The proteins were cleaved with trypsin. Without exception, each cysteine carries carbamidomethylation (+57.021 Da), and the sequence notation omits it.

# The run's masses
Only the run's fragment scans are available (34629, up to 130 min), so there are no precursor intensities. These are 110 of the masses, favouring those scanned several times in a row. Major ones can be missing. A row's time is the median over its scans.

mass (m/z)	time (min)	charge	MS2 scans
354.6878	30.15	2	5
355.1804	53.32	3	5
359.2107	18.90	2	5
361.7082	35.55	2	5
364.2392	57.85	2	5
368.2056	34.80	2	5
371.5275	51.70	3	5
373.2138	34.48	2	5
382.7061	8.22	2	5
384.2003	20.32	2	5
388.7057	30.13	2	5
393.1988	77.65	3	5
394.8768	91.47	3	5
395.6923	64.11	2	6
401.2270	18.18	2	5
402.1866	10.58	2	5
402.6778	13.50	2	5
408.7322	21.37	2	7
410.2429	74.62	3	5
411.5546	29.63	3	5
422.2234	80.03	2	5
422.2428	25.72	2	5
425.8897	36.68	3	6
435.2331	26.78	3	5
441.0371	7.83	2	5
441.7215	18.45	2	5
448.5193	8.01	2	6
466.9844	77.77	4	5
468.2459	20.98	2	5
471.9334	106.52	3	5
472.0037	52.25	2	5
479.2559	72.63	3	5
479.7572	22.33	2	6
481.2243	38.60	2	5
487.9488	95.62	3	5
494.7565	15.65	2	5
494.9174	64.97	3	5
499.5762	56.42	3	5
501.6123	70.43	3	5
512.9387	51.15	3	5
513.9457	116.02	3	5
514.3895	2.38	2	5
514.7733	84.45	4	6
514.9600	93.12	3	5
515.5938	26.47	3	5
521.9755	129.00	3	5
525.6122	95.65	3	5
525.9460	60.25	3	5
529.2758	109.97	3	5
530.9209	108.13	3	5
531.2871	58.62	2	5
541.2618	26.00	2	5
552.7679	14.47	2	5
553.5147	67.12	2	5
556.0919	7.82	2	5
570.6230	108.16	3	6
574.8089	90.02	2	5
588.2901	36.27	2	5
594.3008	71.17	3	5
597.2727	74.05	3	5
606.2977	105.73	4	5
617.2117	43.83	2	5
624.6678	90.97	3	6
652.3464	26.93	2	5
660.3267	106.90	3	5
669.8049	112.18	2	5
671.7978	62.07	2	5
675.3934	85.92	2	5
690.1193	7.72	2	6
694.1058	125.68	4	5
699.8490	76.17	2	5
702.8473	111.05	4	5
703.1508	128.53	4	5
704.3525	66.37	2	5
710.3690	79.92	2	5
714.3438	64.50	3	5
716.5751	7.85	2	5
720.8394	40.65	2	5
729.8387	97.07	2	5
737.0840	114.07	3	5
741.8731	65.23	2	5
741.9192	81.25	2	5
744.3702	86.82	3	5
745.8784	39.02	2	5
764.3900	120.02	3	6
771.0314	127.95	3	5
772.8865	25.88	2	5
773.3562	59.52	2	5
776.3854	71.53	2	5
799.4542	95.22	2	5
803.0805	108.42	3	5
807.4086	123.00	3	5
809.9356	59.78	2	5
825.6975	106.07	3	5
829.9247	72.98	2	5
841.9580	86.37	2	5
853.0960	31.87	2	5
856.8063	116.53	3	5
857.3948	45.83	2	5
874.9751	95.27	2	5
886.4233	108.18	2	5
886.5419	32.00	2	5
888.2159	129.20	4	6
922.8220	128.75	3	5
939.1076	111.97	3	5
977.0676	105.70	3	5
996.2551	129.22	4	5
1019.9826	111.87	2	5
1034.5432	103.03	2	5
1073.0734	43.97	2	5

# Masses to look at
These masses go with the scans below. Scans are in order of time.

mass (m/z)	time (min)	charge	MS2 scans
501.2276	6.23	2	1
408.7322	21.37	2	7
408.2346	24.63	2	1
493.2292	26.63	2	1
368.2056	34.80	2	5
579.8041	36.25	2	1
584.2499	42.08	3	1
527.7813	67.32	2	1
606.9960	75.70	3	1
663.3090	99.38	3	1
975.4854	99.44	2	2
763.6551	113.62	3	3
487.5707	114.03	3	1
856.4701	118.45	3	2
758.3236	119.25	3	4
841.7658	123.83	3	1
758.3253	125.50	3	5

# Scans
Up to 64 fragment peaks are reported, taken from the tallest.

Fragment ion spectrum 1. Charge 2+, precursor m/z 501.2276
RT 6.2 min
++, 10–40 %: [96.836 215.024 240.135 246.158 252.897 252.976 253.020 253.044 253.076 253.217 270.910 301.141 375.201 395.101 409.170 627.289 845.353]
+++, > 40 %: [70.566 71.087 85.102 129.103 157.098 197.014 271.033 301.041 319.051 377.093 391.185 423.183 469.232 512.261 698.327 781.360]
Match: GVM(ox)ADHEAR
Assignment confidence: high, 99%
Could also be: none in contention
Assigned peaks:
  129.103 a_2
  469.232 prec-CH4SO++
  423.183 y_7++
  157.098 b_2
  391.185 y_7-CH4SO++
  698.327 y_6
  512.261 y_4
  781.360 y_7-CH4SO
  246.158 y_2
  627.289 y_5
  375.201 y_3
  240.135 b_3-CH4SO

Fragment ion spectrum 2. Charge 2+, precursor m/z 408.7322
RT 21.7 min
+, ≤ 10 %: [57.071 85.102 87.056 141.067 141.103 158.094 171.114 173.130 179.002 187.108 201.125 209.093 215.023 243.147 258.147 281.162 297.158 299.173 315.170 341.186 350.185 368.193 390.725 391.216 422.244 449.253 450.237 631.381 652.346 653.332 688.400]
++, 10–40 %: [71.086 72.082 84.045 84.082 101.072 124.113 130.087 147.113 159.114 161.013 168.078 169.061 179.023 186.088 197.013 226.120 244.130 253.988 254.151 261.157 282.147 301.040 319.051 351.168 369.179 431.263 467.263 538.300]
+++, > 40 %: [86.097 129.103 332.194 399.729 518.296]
Match: QGISVANK
Assignment confidence: high, 99%
Could also be: none in contention
Assigned peaks:
  86.097 imm L/I
  399.729 prec-H2O++
  129.103 y_1-H2O
  518.296 y_5
  332.194 y_3
  261.157 y_2
  147.113 y_1
  101.072 a_1
  431.263 y_4
  186.088 b_2
  168.078 b_2-H2O
  84.082 imm K-NH3
  538.300 b_6-H2O
  72.082 imm V
  369.179 b_4-NH3
  130.087 y_1-NH3
  159.114 internal SV-CO
  282.147 b_3-NH3
  244.130 y_2-NH3
  84.045 imm Q-NH3
  169.061 b_2-NH3
  467.263 b_5-H2O
  187.108 internal SV
  688.400 y_7
  653.332 b_7-NH3
  631.381 y_6
  652.346 b_7-H2O
  315.170 y_3-NH3
  87.056 imm N
  368.193 b_4-H2O
  258.147 internal GIS
  281.162 b_3-H2O
  173.130 internal IS-CO
  201.125 internal IS
  299.173 b_3
  171.114 internal GI
  158.094 a_2
  243.147 y_2-H2O

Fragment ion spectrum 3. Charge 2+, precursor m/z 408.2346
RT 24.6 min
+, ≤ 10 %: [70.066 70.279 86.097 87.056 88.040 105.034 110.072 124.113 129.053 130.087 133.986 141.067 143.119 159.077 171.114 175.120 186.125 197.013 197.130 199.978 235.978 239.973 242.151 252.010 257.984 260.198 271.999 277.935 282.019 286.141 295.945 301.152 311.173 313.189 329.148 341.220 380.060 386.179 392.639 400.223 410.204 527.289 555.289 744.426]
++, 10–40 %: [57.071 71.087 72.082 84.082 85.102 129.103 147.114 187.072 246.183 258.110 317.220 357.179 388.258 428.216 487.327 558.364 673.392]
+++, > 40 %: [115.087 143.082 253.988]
Match: AADAVAAVK
Assignment confidence: high, 99%
Could also be: none in contention
Assigned peaks:
  115.087 a_2
  143.082 b_2
  673.392 y_7
  388.258 y_4
  428.216 b_5
  147.114 y_1
  258.110 b_3
  558.364 y_6
  129.103 y_1-H2O
  487.327 y_5
  246.183 y_2
  357.179 internal ADAV
  187.072 internal AD
  317.220 y_3
  72.082 imm V
  84.082 imm K-NH3
  159.077 internal AD-CO
  130.087 y_1-NH3
  329.148 b_4
  286.141 internal DAV
  242.151 internal AVA
  744.426 y_8
  313.189 internal AVAA
  400.223 a_5
  171.114 internal AV
  88.040 imm D
  410.204 b_5-H2O
  301.152 a_4
  341.220 internal VAAV
  143.119 internal AV-CO

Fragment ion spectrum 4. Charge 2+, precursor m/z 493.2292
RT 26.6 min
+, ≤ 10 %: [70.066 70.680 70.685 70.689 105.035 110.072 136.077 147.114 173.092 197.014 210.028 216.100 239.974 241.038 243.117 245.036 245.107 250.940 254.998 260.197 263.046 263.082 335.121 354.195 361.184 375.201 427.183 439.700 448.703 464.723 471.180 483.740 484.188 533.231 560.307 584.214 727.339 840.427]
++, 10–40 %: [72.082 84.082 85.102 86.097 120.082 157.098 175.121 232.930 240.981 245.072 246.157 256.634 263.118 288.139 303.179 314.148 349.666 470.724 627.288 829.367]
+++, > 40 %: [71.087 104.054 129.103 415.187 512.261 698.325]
Compared with scan 1, this peptide measures about 16.00 Da lighter. Shared peaks include that scan's b_2, y_2, y_3, y_4, y_5 and y_6. Shifted by that mass, divided by the ion's charge: scan 1's y_7++ to 415.187.
Match: GVMADHEAR
Assignment confidence: high, 99%
Could also be: none in contention
Assigned peaks:
  129.103 a_2
  104.054 imm M
  415.187 y_7++
  698.325 y_6
  512.261 y_4
  829.367 y_7
  157.098 b_2
  627.288 y_5
  349.666 y_6++
  246.157 y_2
  175.121 y_1
  72.082 imm V
  256.634 y_4++
  288.139 b_3
  314.148 y_5++
  375.201 y_3
  464.723 y_8++
  110.072 imm H

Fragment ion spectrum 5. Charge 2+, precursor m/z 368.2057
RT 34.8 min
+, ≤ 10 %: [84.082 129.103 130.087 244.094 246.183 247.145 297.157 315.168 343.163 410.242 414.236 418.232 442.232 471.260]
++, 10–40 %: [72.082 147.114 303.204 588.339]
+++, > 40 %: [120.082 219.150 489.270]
Match: FVADGVK
Assignment confidence: high, 99%
Could also be: none in contention
Assigned peaks:
  120.082 imm F
  219.150 a_2
  489.270 y_5
  72.082 imm V
  303.204 y_3
  147.114 y_1
  588.339 y_6
  244.094 internal ADG
  129.103 y_1-H2O
  247.145 b_2
  343.163 internal VADG
  418.232 y_4
  130.087 y_1-NH3
  246.183 y_2
  84.082 imm K-NH3
  471.260 y_5-H2O

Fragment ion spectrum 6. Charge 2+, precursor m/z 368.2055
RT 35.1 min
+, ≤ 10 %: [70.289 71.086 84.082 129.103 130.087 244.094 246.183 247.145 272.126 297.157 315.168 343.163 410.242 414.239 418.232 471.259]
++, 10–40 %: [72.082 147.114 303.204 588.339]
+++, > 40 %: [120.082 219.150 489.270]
Same precursor as scan 5 and at about the same time. The peaks in common include scan 5's b_2, y_1, y_2, y_3, y_4, y_5 and y_6.
Match: FVADGVK
Assignment confidence: high, 99%
Could also be: none in contention
Assigned peaks:
  120.082 imm F
  219.150 a_2
  489.270 y_5
  72.082 imm V
  303.204 y_3
  147.114 y_1
  588.339 y_6
  129.103 y_1-H2O
  244.094 internal ADG
  247.145 b_2
  343.163 internal VADG
  418.232 y_4
  130.087 y_1-NH3
  84.082 imm K-NH3
  471.259 y_5-H2O
  246.183 y_2
  272.126 internal DGV

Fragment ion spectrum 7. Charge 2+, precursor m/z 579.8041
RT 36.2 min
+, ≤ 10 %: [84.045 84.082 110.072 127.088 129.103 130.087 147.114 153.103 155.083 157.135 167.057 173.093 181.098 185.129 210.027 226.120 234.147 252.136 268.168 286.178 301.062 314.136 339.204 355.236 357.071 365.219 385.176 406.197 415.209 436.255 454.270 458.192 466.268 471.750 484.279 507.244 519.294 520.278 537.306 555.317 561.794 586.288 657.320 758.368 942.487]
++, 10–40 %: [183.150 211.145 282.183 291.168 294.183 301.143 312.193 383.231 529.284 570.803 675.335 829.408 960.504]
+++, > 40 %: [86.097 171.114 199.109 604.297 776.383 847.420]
Match: TPIATAPTDGSK
Assignment confidence: high, 99%
Could also be: none in contention
Assigned peaks:
  847.420 y_9
  86.097 imm L/I
  604.297 y_6
  776.383 y_8
  171.114 a_2
  199.109 b_2
  960.504 y_10
  183.150 internal PI-CO
  675.335 y_7
  529.284 y_11++
  312.193 b_3
  291.168 y_3
  383.231 b_4
  211.145 internal PI
  282.183 internal PIA
  570.803 prec-H2O++
  829.408 y_9-H2O
  294.183 b_3-H2O
  147.114 y_1
  586.288 y_6-H2O
  365.219 b_4-H2O
  185.129 internal IA
  314.136 internal PTD
  157.135 internal IA-CO
  537.306 b_6-H2O
  520.278 y_11-H2O++
  406.197 y_4
  155.083 internal AT-H2O
  129.103 y_1-H2O
  942.487 y_10-H2O
  466.268 b_5-H2O
  355.236 a_4
  181.098 b_2-H2O
  484.279 b_5
  268.168 internal IAT-H2O
  507.244 y_5
  657.320 y_7-H2O
  758.368 y_8-H2O
  555.317 b_6
  84.082 imm K-NH3
  471.750 y_10-H2O++
  286.178 internal IAT
  173.093 internal AT
  130.087 y_1-NH3
  415.209 y_9-H2O++
  234.147 y_2
  454.270 internal PIATA
  458.192 internal PTDGS
  385.176 internal APTD

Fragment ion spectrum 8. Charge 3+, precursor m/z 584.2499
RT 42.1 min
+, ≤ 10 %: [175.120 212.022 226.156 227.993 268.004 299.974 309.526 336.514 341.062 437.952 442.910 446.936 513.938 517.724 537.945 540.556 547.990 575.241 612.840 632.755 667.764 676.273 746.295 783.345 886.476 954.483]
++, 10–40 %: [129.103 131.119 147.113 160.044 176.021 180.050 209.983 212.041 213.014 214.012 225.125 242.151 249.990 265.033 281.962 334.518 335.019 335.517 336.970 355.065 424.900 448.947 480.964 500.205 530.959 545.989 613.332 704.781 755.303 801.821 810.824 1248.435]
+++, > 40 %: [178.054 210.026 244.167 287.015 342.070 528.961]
Match: LQTGSDDNHDCYTPK
Assignment confidence: high, 99%
Could also be: none in contention
Assigned peaks:
  244.167 y_2
  755.303 y_13++
  242.151 b_2
  129.103 y_1-H2O
  810.824 y_14-NH3++
  704.781 y_12++
  225.125 b_2-NH3
  147.113 y_1
  226.156 y_2-H2O
  746.295 y_13-H2O++
  676.273 y_11++
  783.345 y_6
  575.241 y_9++
  632.755 y_10++
  667.764 y_11-NH3++
  517.724 y_8++

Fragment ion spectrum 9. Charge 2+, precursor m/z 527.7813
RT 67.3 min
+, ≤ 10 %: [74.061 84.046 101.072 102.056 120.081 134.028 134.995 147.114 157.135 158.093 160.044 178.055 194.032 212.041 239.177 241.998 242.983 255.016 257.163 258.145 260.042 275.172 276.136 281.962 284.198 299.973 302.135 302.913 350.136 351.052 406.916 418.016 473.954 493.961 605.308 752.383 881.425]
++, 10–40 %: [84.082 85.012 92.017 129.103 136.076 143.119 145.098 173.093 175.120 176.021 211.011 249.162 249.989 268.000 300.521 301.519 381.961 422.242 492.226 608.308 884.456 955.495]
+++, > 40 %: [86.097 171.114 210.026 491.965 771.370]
Match: VAIYGEFQK
Assignment confidence: high, 99%
Could also be: none in contention
Assigned peaks:
  86.097 imm L/I
  771.370 y_6
  171.114 b_2
  143.119 a_2
  608.308 y_5
  884.456 y_7
  129.103 y_1-H2O
  136.076 imm Y
  955.495 y_8
  84.082 imm K-NH3
  422.242 y_3
  120.081 imm F
  147.114 y_1
  258.145 y_2-NH3
  101.072 imm Q
  284.198 b_3
  275.172 y_2
  84.046 imm E-H2O
  350.136 internal YGE
  102.056 imm E
  257.163 y_2-H2O

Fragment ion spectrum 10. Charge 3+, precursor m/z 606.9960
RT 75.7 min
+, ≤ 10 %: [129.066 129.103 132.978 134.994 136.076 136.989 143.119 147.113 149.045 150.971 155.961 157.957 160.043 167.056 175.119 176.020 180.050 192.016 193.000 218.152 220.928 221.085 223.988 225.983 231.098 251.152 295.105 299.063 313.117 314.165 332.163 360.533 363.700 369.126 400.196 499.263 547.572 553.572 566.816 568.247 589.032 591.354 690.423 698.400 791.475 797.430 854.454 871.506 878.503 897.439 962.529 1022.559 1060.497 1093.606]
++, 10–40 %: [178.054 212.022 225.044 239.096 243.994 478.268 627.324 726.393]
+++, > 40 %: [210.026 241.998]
Match: RDQVQVAGSSTVLPYAK
Assignment confidence: high, 99%
Could also be: none in contention
Assigned peaks:
  627.324 b_5
  478.268 y_4
  726.393 b_6
  499.263 b_4
  591.354 y_5
  314.165 b_5++
  1022.559 y_10
  400.196 b_3
  363.700 b_6++
  797.430 b_7
  690.423 y_6
  854.454 b_8
  878.503 y_8
  129.103 y_1-H2O
  791.475 y_7
  698.400 a_6
  218.152 y_2
  136.076 imm Y
  332.163 internal PYA
  147.113 y_1

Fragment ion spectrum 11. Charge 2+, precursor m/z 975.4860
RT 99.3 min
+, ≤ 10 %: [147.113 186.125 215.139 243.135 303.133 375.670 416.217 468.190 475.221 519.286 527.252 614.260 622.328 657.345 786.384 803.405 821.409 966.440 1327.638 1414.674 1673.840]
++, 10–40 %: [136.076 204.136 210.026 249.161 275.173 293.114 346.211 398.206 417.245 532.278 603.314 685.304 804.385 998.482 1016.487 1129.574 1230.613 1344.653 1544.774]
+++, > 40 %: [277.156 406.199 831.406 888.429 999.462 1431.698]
Match: IYELSNTLQGPMADAAAGK
Assignment confidence: high, 99%
Could also be: none in contention
Assigned peaks:
  888.429 y_10
  406.199 b_3
  999.462 y_11-NH3
  277.156 b_2
  831.406 y_9
  1431.698 y_15
  1129.574 y_12
  1016.487 y_11
  249.161 a_2
  275.173 y_3
  1230.613 y_13
  417.245 y_5
  1344.653 y_14
  204.136 y_2
  293.114 internal YE
  603.314 y_7
  346.211 y_4
  532.278 y_6
  136.076 imm Y
  1544.774 y_16
  804.385 b_7-NH3
  998.482 y_11-H2O
  803.405 b_7-H2O
  1327.638 y_14-NH3
  519.286 b_4
  416.217 internal LSNT
  1414.674 y_15-NH3
  821.409 b_7
  1673.840 y_17
  243.135 internal EL
  215.139 internal TL
  303.133 internal SNT
  186.125 y_2-H2O
  147.113 y_1

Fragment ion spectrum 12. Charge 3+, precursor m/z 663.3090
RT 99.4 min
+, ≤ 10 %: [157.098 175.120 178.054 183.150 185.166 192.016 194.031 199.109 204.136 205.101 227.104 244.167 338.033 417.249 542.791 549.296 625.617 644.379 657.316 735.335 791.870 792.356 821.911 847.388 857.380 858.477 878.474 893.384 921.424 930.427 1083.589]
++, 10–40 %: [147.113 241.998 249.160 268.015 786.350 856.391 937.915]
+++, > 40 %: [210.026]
Match: IYELSNTLQGPMADAAAGK + a calcium ion in place of two protons (+37.947 Da) (site open)
Assignment confidence: low, 40%
Could also be: none in contention
Assigned peaks:
  937.915 y_18++
  147.113 y_1
  856.391 y_17++
  249.160 a_2
  791.870 y_16++
  204.136 y_2
  847.388 y_17-H2O++
  625.617 y_18+++
  417.249 y_5

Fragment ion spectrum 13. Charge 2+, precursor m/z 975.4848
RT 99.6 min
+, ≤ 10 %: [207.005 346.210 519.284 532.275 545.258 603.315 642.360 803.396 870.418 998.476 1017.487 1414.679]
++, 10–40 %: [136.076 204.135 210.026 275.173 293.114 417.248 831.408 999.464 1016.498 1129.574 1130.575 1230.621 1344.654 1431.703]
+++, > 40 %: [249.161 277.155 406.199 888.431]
Same precursor as scan 11 and at about the same time. Recurring here: that scan's y_6, y_7, y_9, y_10, y_12, y_13, y_14 and y_15.
Match: IYELSNTLQGPMADAAAGK
Assignment confidence: high, 99%
Could also be: none in contention
Assigned peaks:
  888.431 y_10
  406.199 b_3
  249.161 a_2
  277.155 b_2
  999.464 y_11-NH3
  831.408 y_9
  417.248 y_5
  1431.703 y_15
  204.135 y_2
  293.114 internal YE
  1230.621 y_13
  1130.575 y_12 isotope
  136.076 imm Y
  1129.574 y_12
  1344.654 y_14
  275.173 y_3
  1414.679 y_15-NH3
  532.275 y_6
  346.210 y_4
  998.476 y_11-H2O
  603.315 y_7
  803.396 b_7-H2O
  870.418 y_10-H2O
  519.284 b_4

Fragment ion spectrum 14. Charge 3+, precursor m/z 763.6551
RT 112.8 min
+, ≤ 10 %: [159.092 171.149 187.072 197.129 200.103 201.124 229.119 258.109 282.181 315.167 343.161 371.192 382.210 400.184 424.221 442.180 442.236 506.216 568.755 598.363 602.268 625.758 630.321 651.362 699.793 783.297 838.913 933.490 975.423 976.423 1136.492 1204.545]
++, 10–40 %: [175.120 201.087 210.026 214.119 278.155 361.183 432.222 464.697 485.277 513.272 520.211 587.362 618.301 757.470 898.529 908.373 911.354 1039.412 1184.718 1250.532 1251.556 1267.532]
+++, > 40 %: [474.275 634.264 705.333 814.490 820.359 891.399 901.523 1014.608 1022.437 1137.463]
Match: MGYM(ox)HFGAQLDMADSWAGER
Assignment confidence: medium, 65%
Could also be: M(ox)GYMHFGAQLDMADSWAGER, very low, 35%
The site of the modification is ambiguous.
Assigned peaks (top candidate):
  891.399 y_8
  705.333 y_6
  820.359 y_7
  1137.463 y_10
  634.264 b_11++
  1022.437 y_9
  432.222 y_4
  1039.412 b_9
  911.354 b_8
  618.301 y_5
  175.120 y_1
  520.211 b_9++
  361.183 y_3
  1267.532 b_11
  258.109 internal AGE
  159.092 imm W
  187.072 internal AD
  699.793 b_12++
  625.758 b_11-NH3++
  229.119 internal LD
  783.297 b_6
  976.423 b_9-CH4SO isotope
  975.423 b_9-CH4SO
  201.124 internal LD-CO
  200.103 internal AQ

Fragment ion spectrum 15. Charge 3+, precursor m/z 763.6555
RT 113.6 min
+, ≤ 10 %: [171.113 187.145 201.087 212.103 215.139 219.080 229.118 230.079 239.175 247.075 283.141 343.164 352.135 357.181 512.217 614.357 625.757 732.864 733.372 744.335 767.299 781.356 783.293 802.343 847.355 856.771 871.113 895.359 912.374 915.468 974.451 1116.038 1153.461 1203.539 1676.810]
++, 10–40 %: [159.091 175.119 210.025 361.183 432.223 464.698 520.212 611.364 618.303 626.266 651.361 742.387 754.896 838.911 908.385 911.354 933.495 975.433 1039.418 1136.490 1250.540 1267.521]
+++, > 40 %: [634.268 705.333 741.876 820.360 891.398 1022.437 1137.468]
Match: MGYM(ox)HFGAQLDMADSWAGER
Assignment confidence: fairly high, 90%
Could also be: M(ox)GYMHFGAQLDMADSWAGER, very low, 5%
The site of the modification is ambiguous.
Assigned peaks (top candidate):
  820.360 y_7
  891.398 y_8
  705.333 y_6
  1137.468 y_10
  1022.437 y_9
  634.268 b_11++
  432.223 y_4
  618.303 y_5
  175.119 y_1
  520.212 b_9++
  1039.418 b_9
  361.183 y_3
  911.354 b_8
  1267.521 b_11
  1250.540 y_11
  159.091 imm W
  783.293 b_6
  625.757 b_11-NH3++
  219.080 internal DM-CO
  847.355 b_8-CH4SO
  229.118 internal LD
  247.075 internal DM
  802.343 y_7-H2O
  352.135 b_3

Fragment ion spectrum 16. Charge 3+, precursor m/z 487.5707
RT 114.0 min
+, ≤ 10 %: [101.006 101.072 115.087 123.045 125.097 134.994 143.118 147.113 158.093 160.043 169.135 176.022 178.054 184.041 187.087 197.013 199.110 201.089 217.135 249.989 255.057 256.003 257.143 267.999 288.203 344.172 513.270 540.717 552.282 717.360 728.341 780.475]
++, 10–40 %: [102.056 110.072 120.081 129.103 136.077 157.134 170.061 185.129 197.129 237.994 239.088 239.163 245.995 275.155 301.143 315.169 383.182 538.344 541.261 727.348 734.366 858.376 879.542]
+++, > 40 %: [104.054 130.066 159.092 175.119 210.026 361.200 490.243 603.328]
Match: KGEPEWMLEWR
Assignment confidence: high, 99%
Could also be: none in contention
Assigned peaks:
  603.328 y_4
  159.092 imm W
  104.054 imm M
  361.200 y_2
  490.243 y_3
  175.119 y_1
  541.261 b_5
  727.348 b_6
  734.366 y_5
  102.056 imm E
  315.169 b_3
  858.376 b_7
  158.093 y_1-NH3
  513.270 a_5
  344.172 y_2-NH3

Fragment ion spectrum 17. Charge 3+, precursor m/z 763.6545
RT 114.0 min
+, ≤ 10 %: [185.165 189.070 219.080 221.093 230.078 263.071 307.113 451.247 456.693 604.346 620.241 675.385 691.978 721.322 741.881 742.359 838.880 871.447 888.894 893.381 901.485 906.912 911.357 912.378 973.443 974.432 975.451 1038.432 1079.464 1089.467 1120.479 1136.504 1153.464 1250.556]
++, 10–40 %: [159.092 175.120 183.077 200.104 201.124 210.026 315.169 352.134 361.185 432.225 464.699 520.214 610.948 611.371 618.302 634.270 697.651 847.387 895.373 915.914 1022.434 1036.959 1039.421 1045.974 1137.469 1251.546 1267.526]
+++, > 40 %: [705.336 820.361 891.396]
Same precursor as scan 15 and at about the same time. Shared peaks include that scan's y_4, y_5, y_6, y_7, y_8, y_9, y_10 and y_11.
Match: MGYM(ox)HFGAQLDMADSWAGER
Assignment confidence: fairly high, 95%
Could also be: none in contention
Assigned peaks:
  820.361 y_7
  705.336 y_6
  891.396 y_8
  1137.469 y_10
  432.225 y_4
  634.270 b_11++
  1022.434 y_9
  618.302 y_5
  175.120 y_1
  361.185 y_3
  352.134 b_3
  200.104 internal AQ
  1267.526 b_11
  1039.421 b_9
  520.214 b_9++
  159.092 imm W
  221.093 internal GY
  911.357 b_8
  1250.556 y_11
  1079.464 y_19++
  189.070 b_2

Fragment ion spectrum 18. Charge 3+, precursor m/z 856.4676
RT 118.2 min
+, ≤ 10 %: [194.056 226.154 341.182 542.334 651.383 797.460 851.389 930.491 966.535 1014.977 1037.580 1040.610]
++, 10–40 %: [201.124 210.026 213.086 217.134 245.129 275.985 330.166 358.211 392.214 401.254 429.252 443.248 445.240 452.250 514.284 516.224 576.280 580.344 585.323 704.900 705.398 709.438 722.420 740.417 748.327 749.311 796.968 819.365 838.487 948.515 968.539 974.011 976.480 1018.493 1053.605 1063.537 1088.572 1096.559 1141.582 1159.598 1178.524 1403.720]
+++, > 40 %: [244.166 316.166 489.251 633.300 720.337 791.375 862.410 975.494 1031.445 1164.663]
Match: SLEIAAKPASPVPFALLAASGMSNPK
Assignment confidence: fairly high, 85%
Could also be: SIEIAAKPASPVPFALLAASGMSNPK, very low, 10%
These differ only by I and L, which have the same mass.
Assigned peaks (top candidate):
  862.410 y_9
  1164.663 b_12
  791.375 y_8
  316.166 internal PFA
  244.166 y_2
  720.337 y_7
  975.494 y_10
  633.300 y_6
  201.124 b_2
  740.417 b_15++
  217.134 internal PF-CO
  514.284 b_5
  245.129 internal PF
  429.252 internal PFAL
  358.211 y_3
  796.968 b_16++
  330.166 b_3
  1088.572 y_11
  1403.720 y_14
  585.323 b_6
  1159.598 y_12
  445.240 y_4
  968.539 b_10
  452.250 internal PASPV
  443.248 b_4
  705.398 b_14++ isotope
  1141.582 y_12-H2O
  704.900 b_14++
  576.280 y_5
  226.154 y_2-H2O
  341.182 y_3-NH3
  542.334 internal PFALL

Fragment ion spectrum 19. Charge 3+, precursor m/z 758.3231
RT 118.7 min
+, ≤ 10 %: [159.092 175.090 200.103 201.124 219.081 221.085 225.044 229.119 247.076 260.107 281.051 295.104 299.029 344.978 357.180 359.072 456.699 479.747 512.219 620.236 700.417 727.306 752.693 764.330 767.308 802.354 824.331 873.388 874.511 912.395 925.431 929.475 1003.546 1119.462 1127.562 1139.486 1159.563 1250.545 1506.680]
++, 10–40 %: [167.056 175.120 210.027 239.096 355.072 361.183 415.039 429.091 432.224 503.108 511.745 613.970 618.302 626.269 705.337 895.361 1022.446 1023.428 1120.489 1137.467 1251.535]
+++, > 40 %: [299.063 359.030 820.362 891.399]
Against scan 17, this peptide measures about 15.99 Da lighter. Shared peaks include scan 17's y_4, y_5, y_6, y_7, y_8, y_9, y_10 and y_11. Shifted by that mass, divided by the ion's charge: scan 17's b_8 to 895.361, b_9 to 1023.428, b_9++ to 512.219, b_11 to 1251.535, b_11++ to 626.269.
Match: MGYMHFGAQLDMADSWAGER
Assignment confidence: high, 99%
Could also be: none in contention
Assigned peaks:
  820.362 y_7
  891.399 y_8
  705.337 y_6
  1023.428 b_9
  1137.467 y_10
  1022.446 y_9
  1251.535 b_11
  432.224 y_4
  175.120 y_1
  618.302 y_5
  895.361 b_8
  626.269 b_11++
  361.183 y_3
  1250.545 y_11
  159.092 imm W
  620.236 b_5
  512.219 b_9++
  767.308 b_6
  229.119 internal LD
  201.124 internal LD-CO
  247.076 internal DM
  727.306 b_13++
  219.081 internal DM-CO
  1119.462 b_10-NH3
  824.331 b_7
  357.180 internal QLD
  873.388 y_8-H2O
  1506.680 y_14
  802.354 y_7-H2O
  200.103 internal AQ

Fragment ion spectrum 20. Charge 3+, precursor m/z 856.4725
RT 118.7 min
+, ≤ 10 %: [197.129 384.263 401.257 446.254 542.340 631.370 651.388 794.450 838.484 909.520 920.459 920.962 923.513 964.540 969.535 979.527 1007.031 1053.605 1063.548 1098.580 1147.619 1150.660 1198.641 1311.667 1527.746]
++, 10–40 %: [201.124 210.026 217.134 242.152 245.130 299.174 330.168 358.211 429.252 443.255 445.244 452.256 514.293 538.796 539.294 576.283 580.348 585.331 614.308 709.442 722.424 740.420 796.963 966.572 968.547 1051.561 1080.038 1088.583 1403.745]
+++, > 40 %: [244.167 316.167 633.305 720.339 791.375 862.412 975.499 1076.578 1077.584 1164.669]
The same precursor as scan 18. The peaks in common include that scan's y_5, y_6, y_7, y_8, y_9, y_10, y_11 and y_14.
Match: SLEIAAKPASPVPFALLAASGMSNPK
Assignment confidence: fairly high, 85%
Could also be: SIEIAAKPASPVPFALLAASGMSNPK, very low, 10%
These differ only by I and L, which have the same mass.
Assigned peaks (top candidate):
  1164.669 b_12
  862.412 y_9
  791.375 y_8
  316.167 internal PFA
  975.499 y_10
  720.339 y_7
  633.305 y_6
  244.167 y_2
  740.420 b_15++
  217.134 internal PF-CO
  968.547 b_10
  429.252 internal PFAL
  330.168 b_3
  201.124 b_2
  1403.745 y_14
  245.130 internal PF
  358.211 y_3
  585.331 b_6
  445.244 y_4
  514.293 b_5
  1088.583 y_11
  796.963 b_16++
  452.256 internal PASPV
  576.283 y_5
  443.255 b_4
  542.340 internal PFALL
  631.370 b_13++
  384.263 internal IAAK
  197.129 internal PV

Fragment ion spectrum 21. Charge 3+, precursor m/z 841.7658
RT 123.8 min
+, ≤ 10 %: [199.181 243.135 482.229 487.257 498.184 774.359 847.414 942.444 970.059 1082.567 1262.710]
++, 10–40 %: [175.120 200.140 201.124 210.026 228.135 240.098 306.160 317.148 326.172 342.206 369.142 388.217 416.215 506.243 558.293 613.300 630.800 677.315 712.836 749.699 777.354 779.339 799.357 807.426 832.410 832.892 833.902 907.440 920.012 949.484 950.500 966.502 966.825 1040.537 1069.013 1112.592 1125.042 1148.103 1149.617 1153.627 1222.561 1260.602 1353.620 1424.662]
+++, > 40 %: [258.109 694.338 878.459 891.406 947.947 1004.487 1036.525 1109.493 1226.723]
Match: TTNVAATAEMQAALLSAALPYMQR via the M+1 peak
Assignment confidence: high, 99%
Could also be: none in contention
Assigned peaks:
  694.338 y_5
  1036.525 y_9
  878.459 y_7
  175.120 y_1
  949.484 y_8
  807.426 y_6
  677.315 y_5-NH3
  416.215 b_4
  1149.617 y_10
  1260.602 b_13
  558.293 b_6
  317.148 b_3
  1262.710 y_11
  487.257 b_5

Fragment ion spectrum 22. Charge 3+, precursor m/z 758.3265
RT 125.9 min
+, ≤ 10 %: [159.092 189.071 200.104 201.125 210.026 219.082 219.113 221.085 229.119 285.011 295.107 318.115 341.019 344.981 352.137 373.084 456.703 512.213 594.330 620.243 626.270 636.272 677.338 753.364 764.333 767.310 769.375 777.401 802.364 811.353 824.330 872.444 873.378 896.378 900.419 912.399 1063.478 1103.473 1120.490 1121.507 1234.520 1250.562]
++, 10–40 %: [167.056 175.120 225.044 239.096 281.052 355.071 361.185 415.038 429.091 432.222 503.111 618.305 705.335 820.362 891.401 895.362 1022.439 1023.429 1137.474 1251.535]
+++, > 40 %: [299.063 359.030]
The same precursor as scan 19, but 7 min later. The peaks in common include scan 19's y_4, y_5, y_6, y_7, y_8, y_9, y_10 and y_11.
Match: MGYMHFGAQLDMADSWAGER
Assignment confidence: high, 99%
Could also be: none in contention
Assigned peaks:
  820.362 y_7
  891.401 y_8
  705.335 y_6
  1023.429 b_9
  1137.474 y_10
  1251.535 b_11
  1022.439 y_9
  432.222 y_4
  618.305 y_5
  895.362 b_8
  175.120 y_1
  361.185 y_3
  626.270 b_11++
  159.092 imm W
  767.310 b_6
  512.213 b_9++
  1250.562 y_11
  620.243 b_5
  229.119 internal LD
  352.137 b_3
  201.125 internal LD-CO
  189.071 b_2
  873.378 y_8-H2O
  824.330 b_7
  318.115 internal DMA
  200.104 internal AQ
  802.364 y_7-H2O
  1234.520 b_11-NH3

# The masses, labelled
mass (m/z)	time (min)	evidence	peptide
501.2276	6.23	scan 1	GVM(ox)ADHEAR
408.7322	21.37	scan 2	QGISVANK
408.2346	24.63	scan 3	AADAVAAVK
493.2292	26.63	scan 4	GVMADHEAR
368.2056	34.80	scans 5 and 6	FVADGVK
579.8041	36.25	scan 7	TPIATAPTDGSK
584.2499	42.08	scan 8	LQTGSDDNHDCYTPK
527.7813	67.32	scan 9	VAIYGEFQK
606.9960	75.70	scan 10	RDQVQVAGSSTVLPYAK
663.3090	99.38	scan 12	IYELSNTLQGPMADAAAGK plus a calcium ion in place of two protons (+37.947 Da), site not determined (only a guess)
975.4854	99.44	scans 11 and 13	IYELSNTLQGPMADAAAGK
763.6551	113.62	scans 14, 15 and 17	MGYM(ox)HFGAQLDMADSWAGER
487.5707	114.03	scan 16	KGEPEWMLEWR
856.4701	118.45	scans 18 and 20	SLEIAAKPASPVPFALLAASGMSNPK
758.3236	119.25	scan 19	MGYMHFGAQLDMADSWAGER
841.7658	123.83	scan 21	TTNVAATAEMQAALLSAALPYMQR via the M+1 peak
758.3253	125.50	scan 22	MGYMHFGAQLDMADSWAGER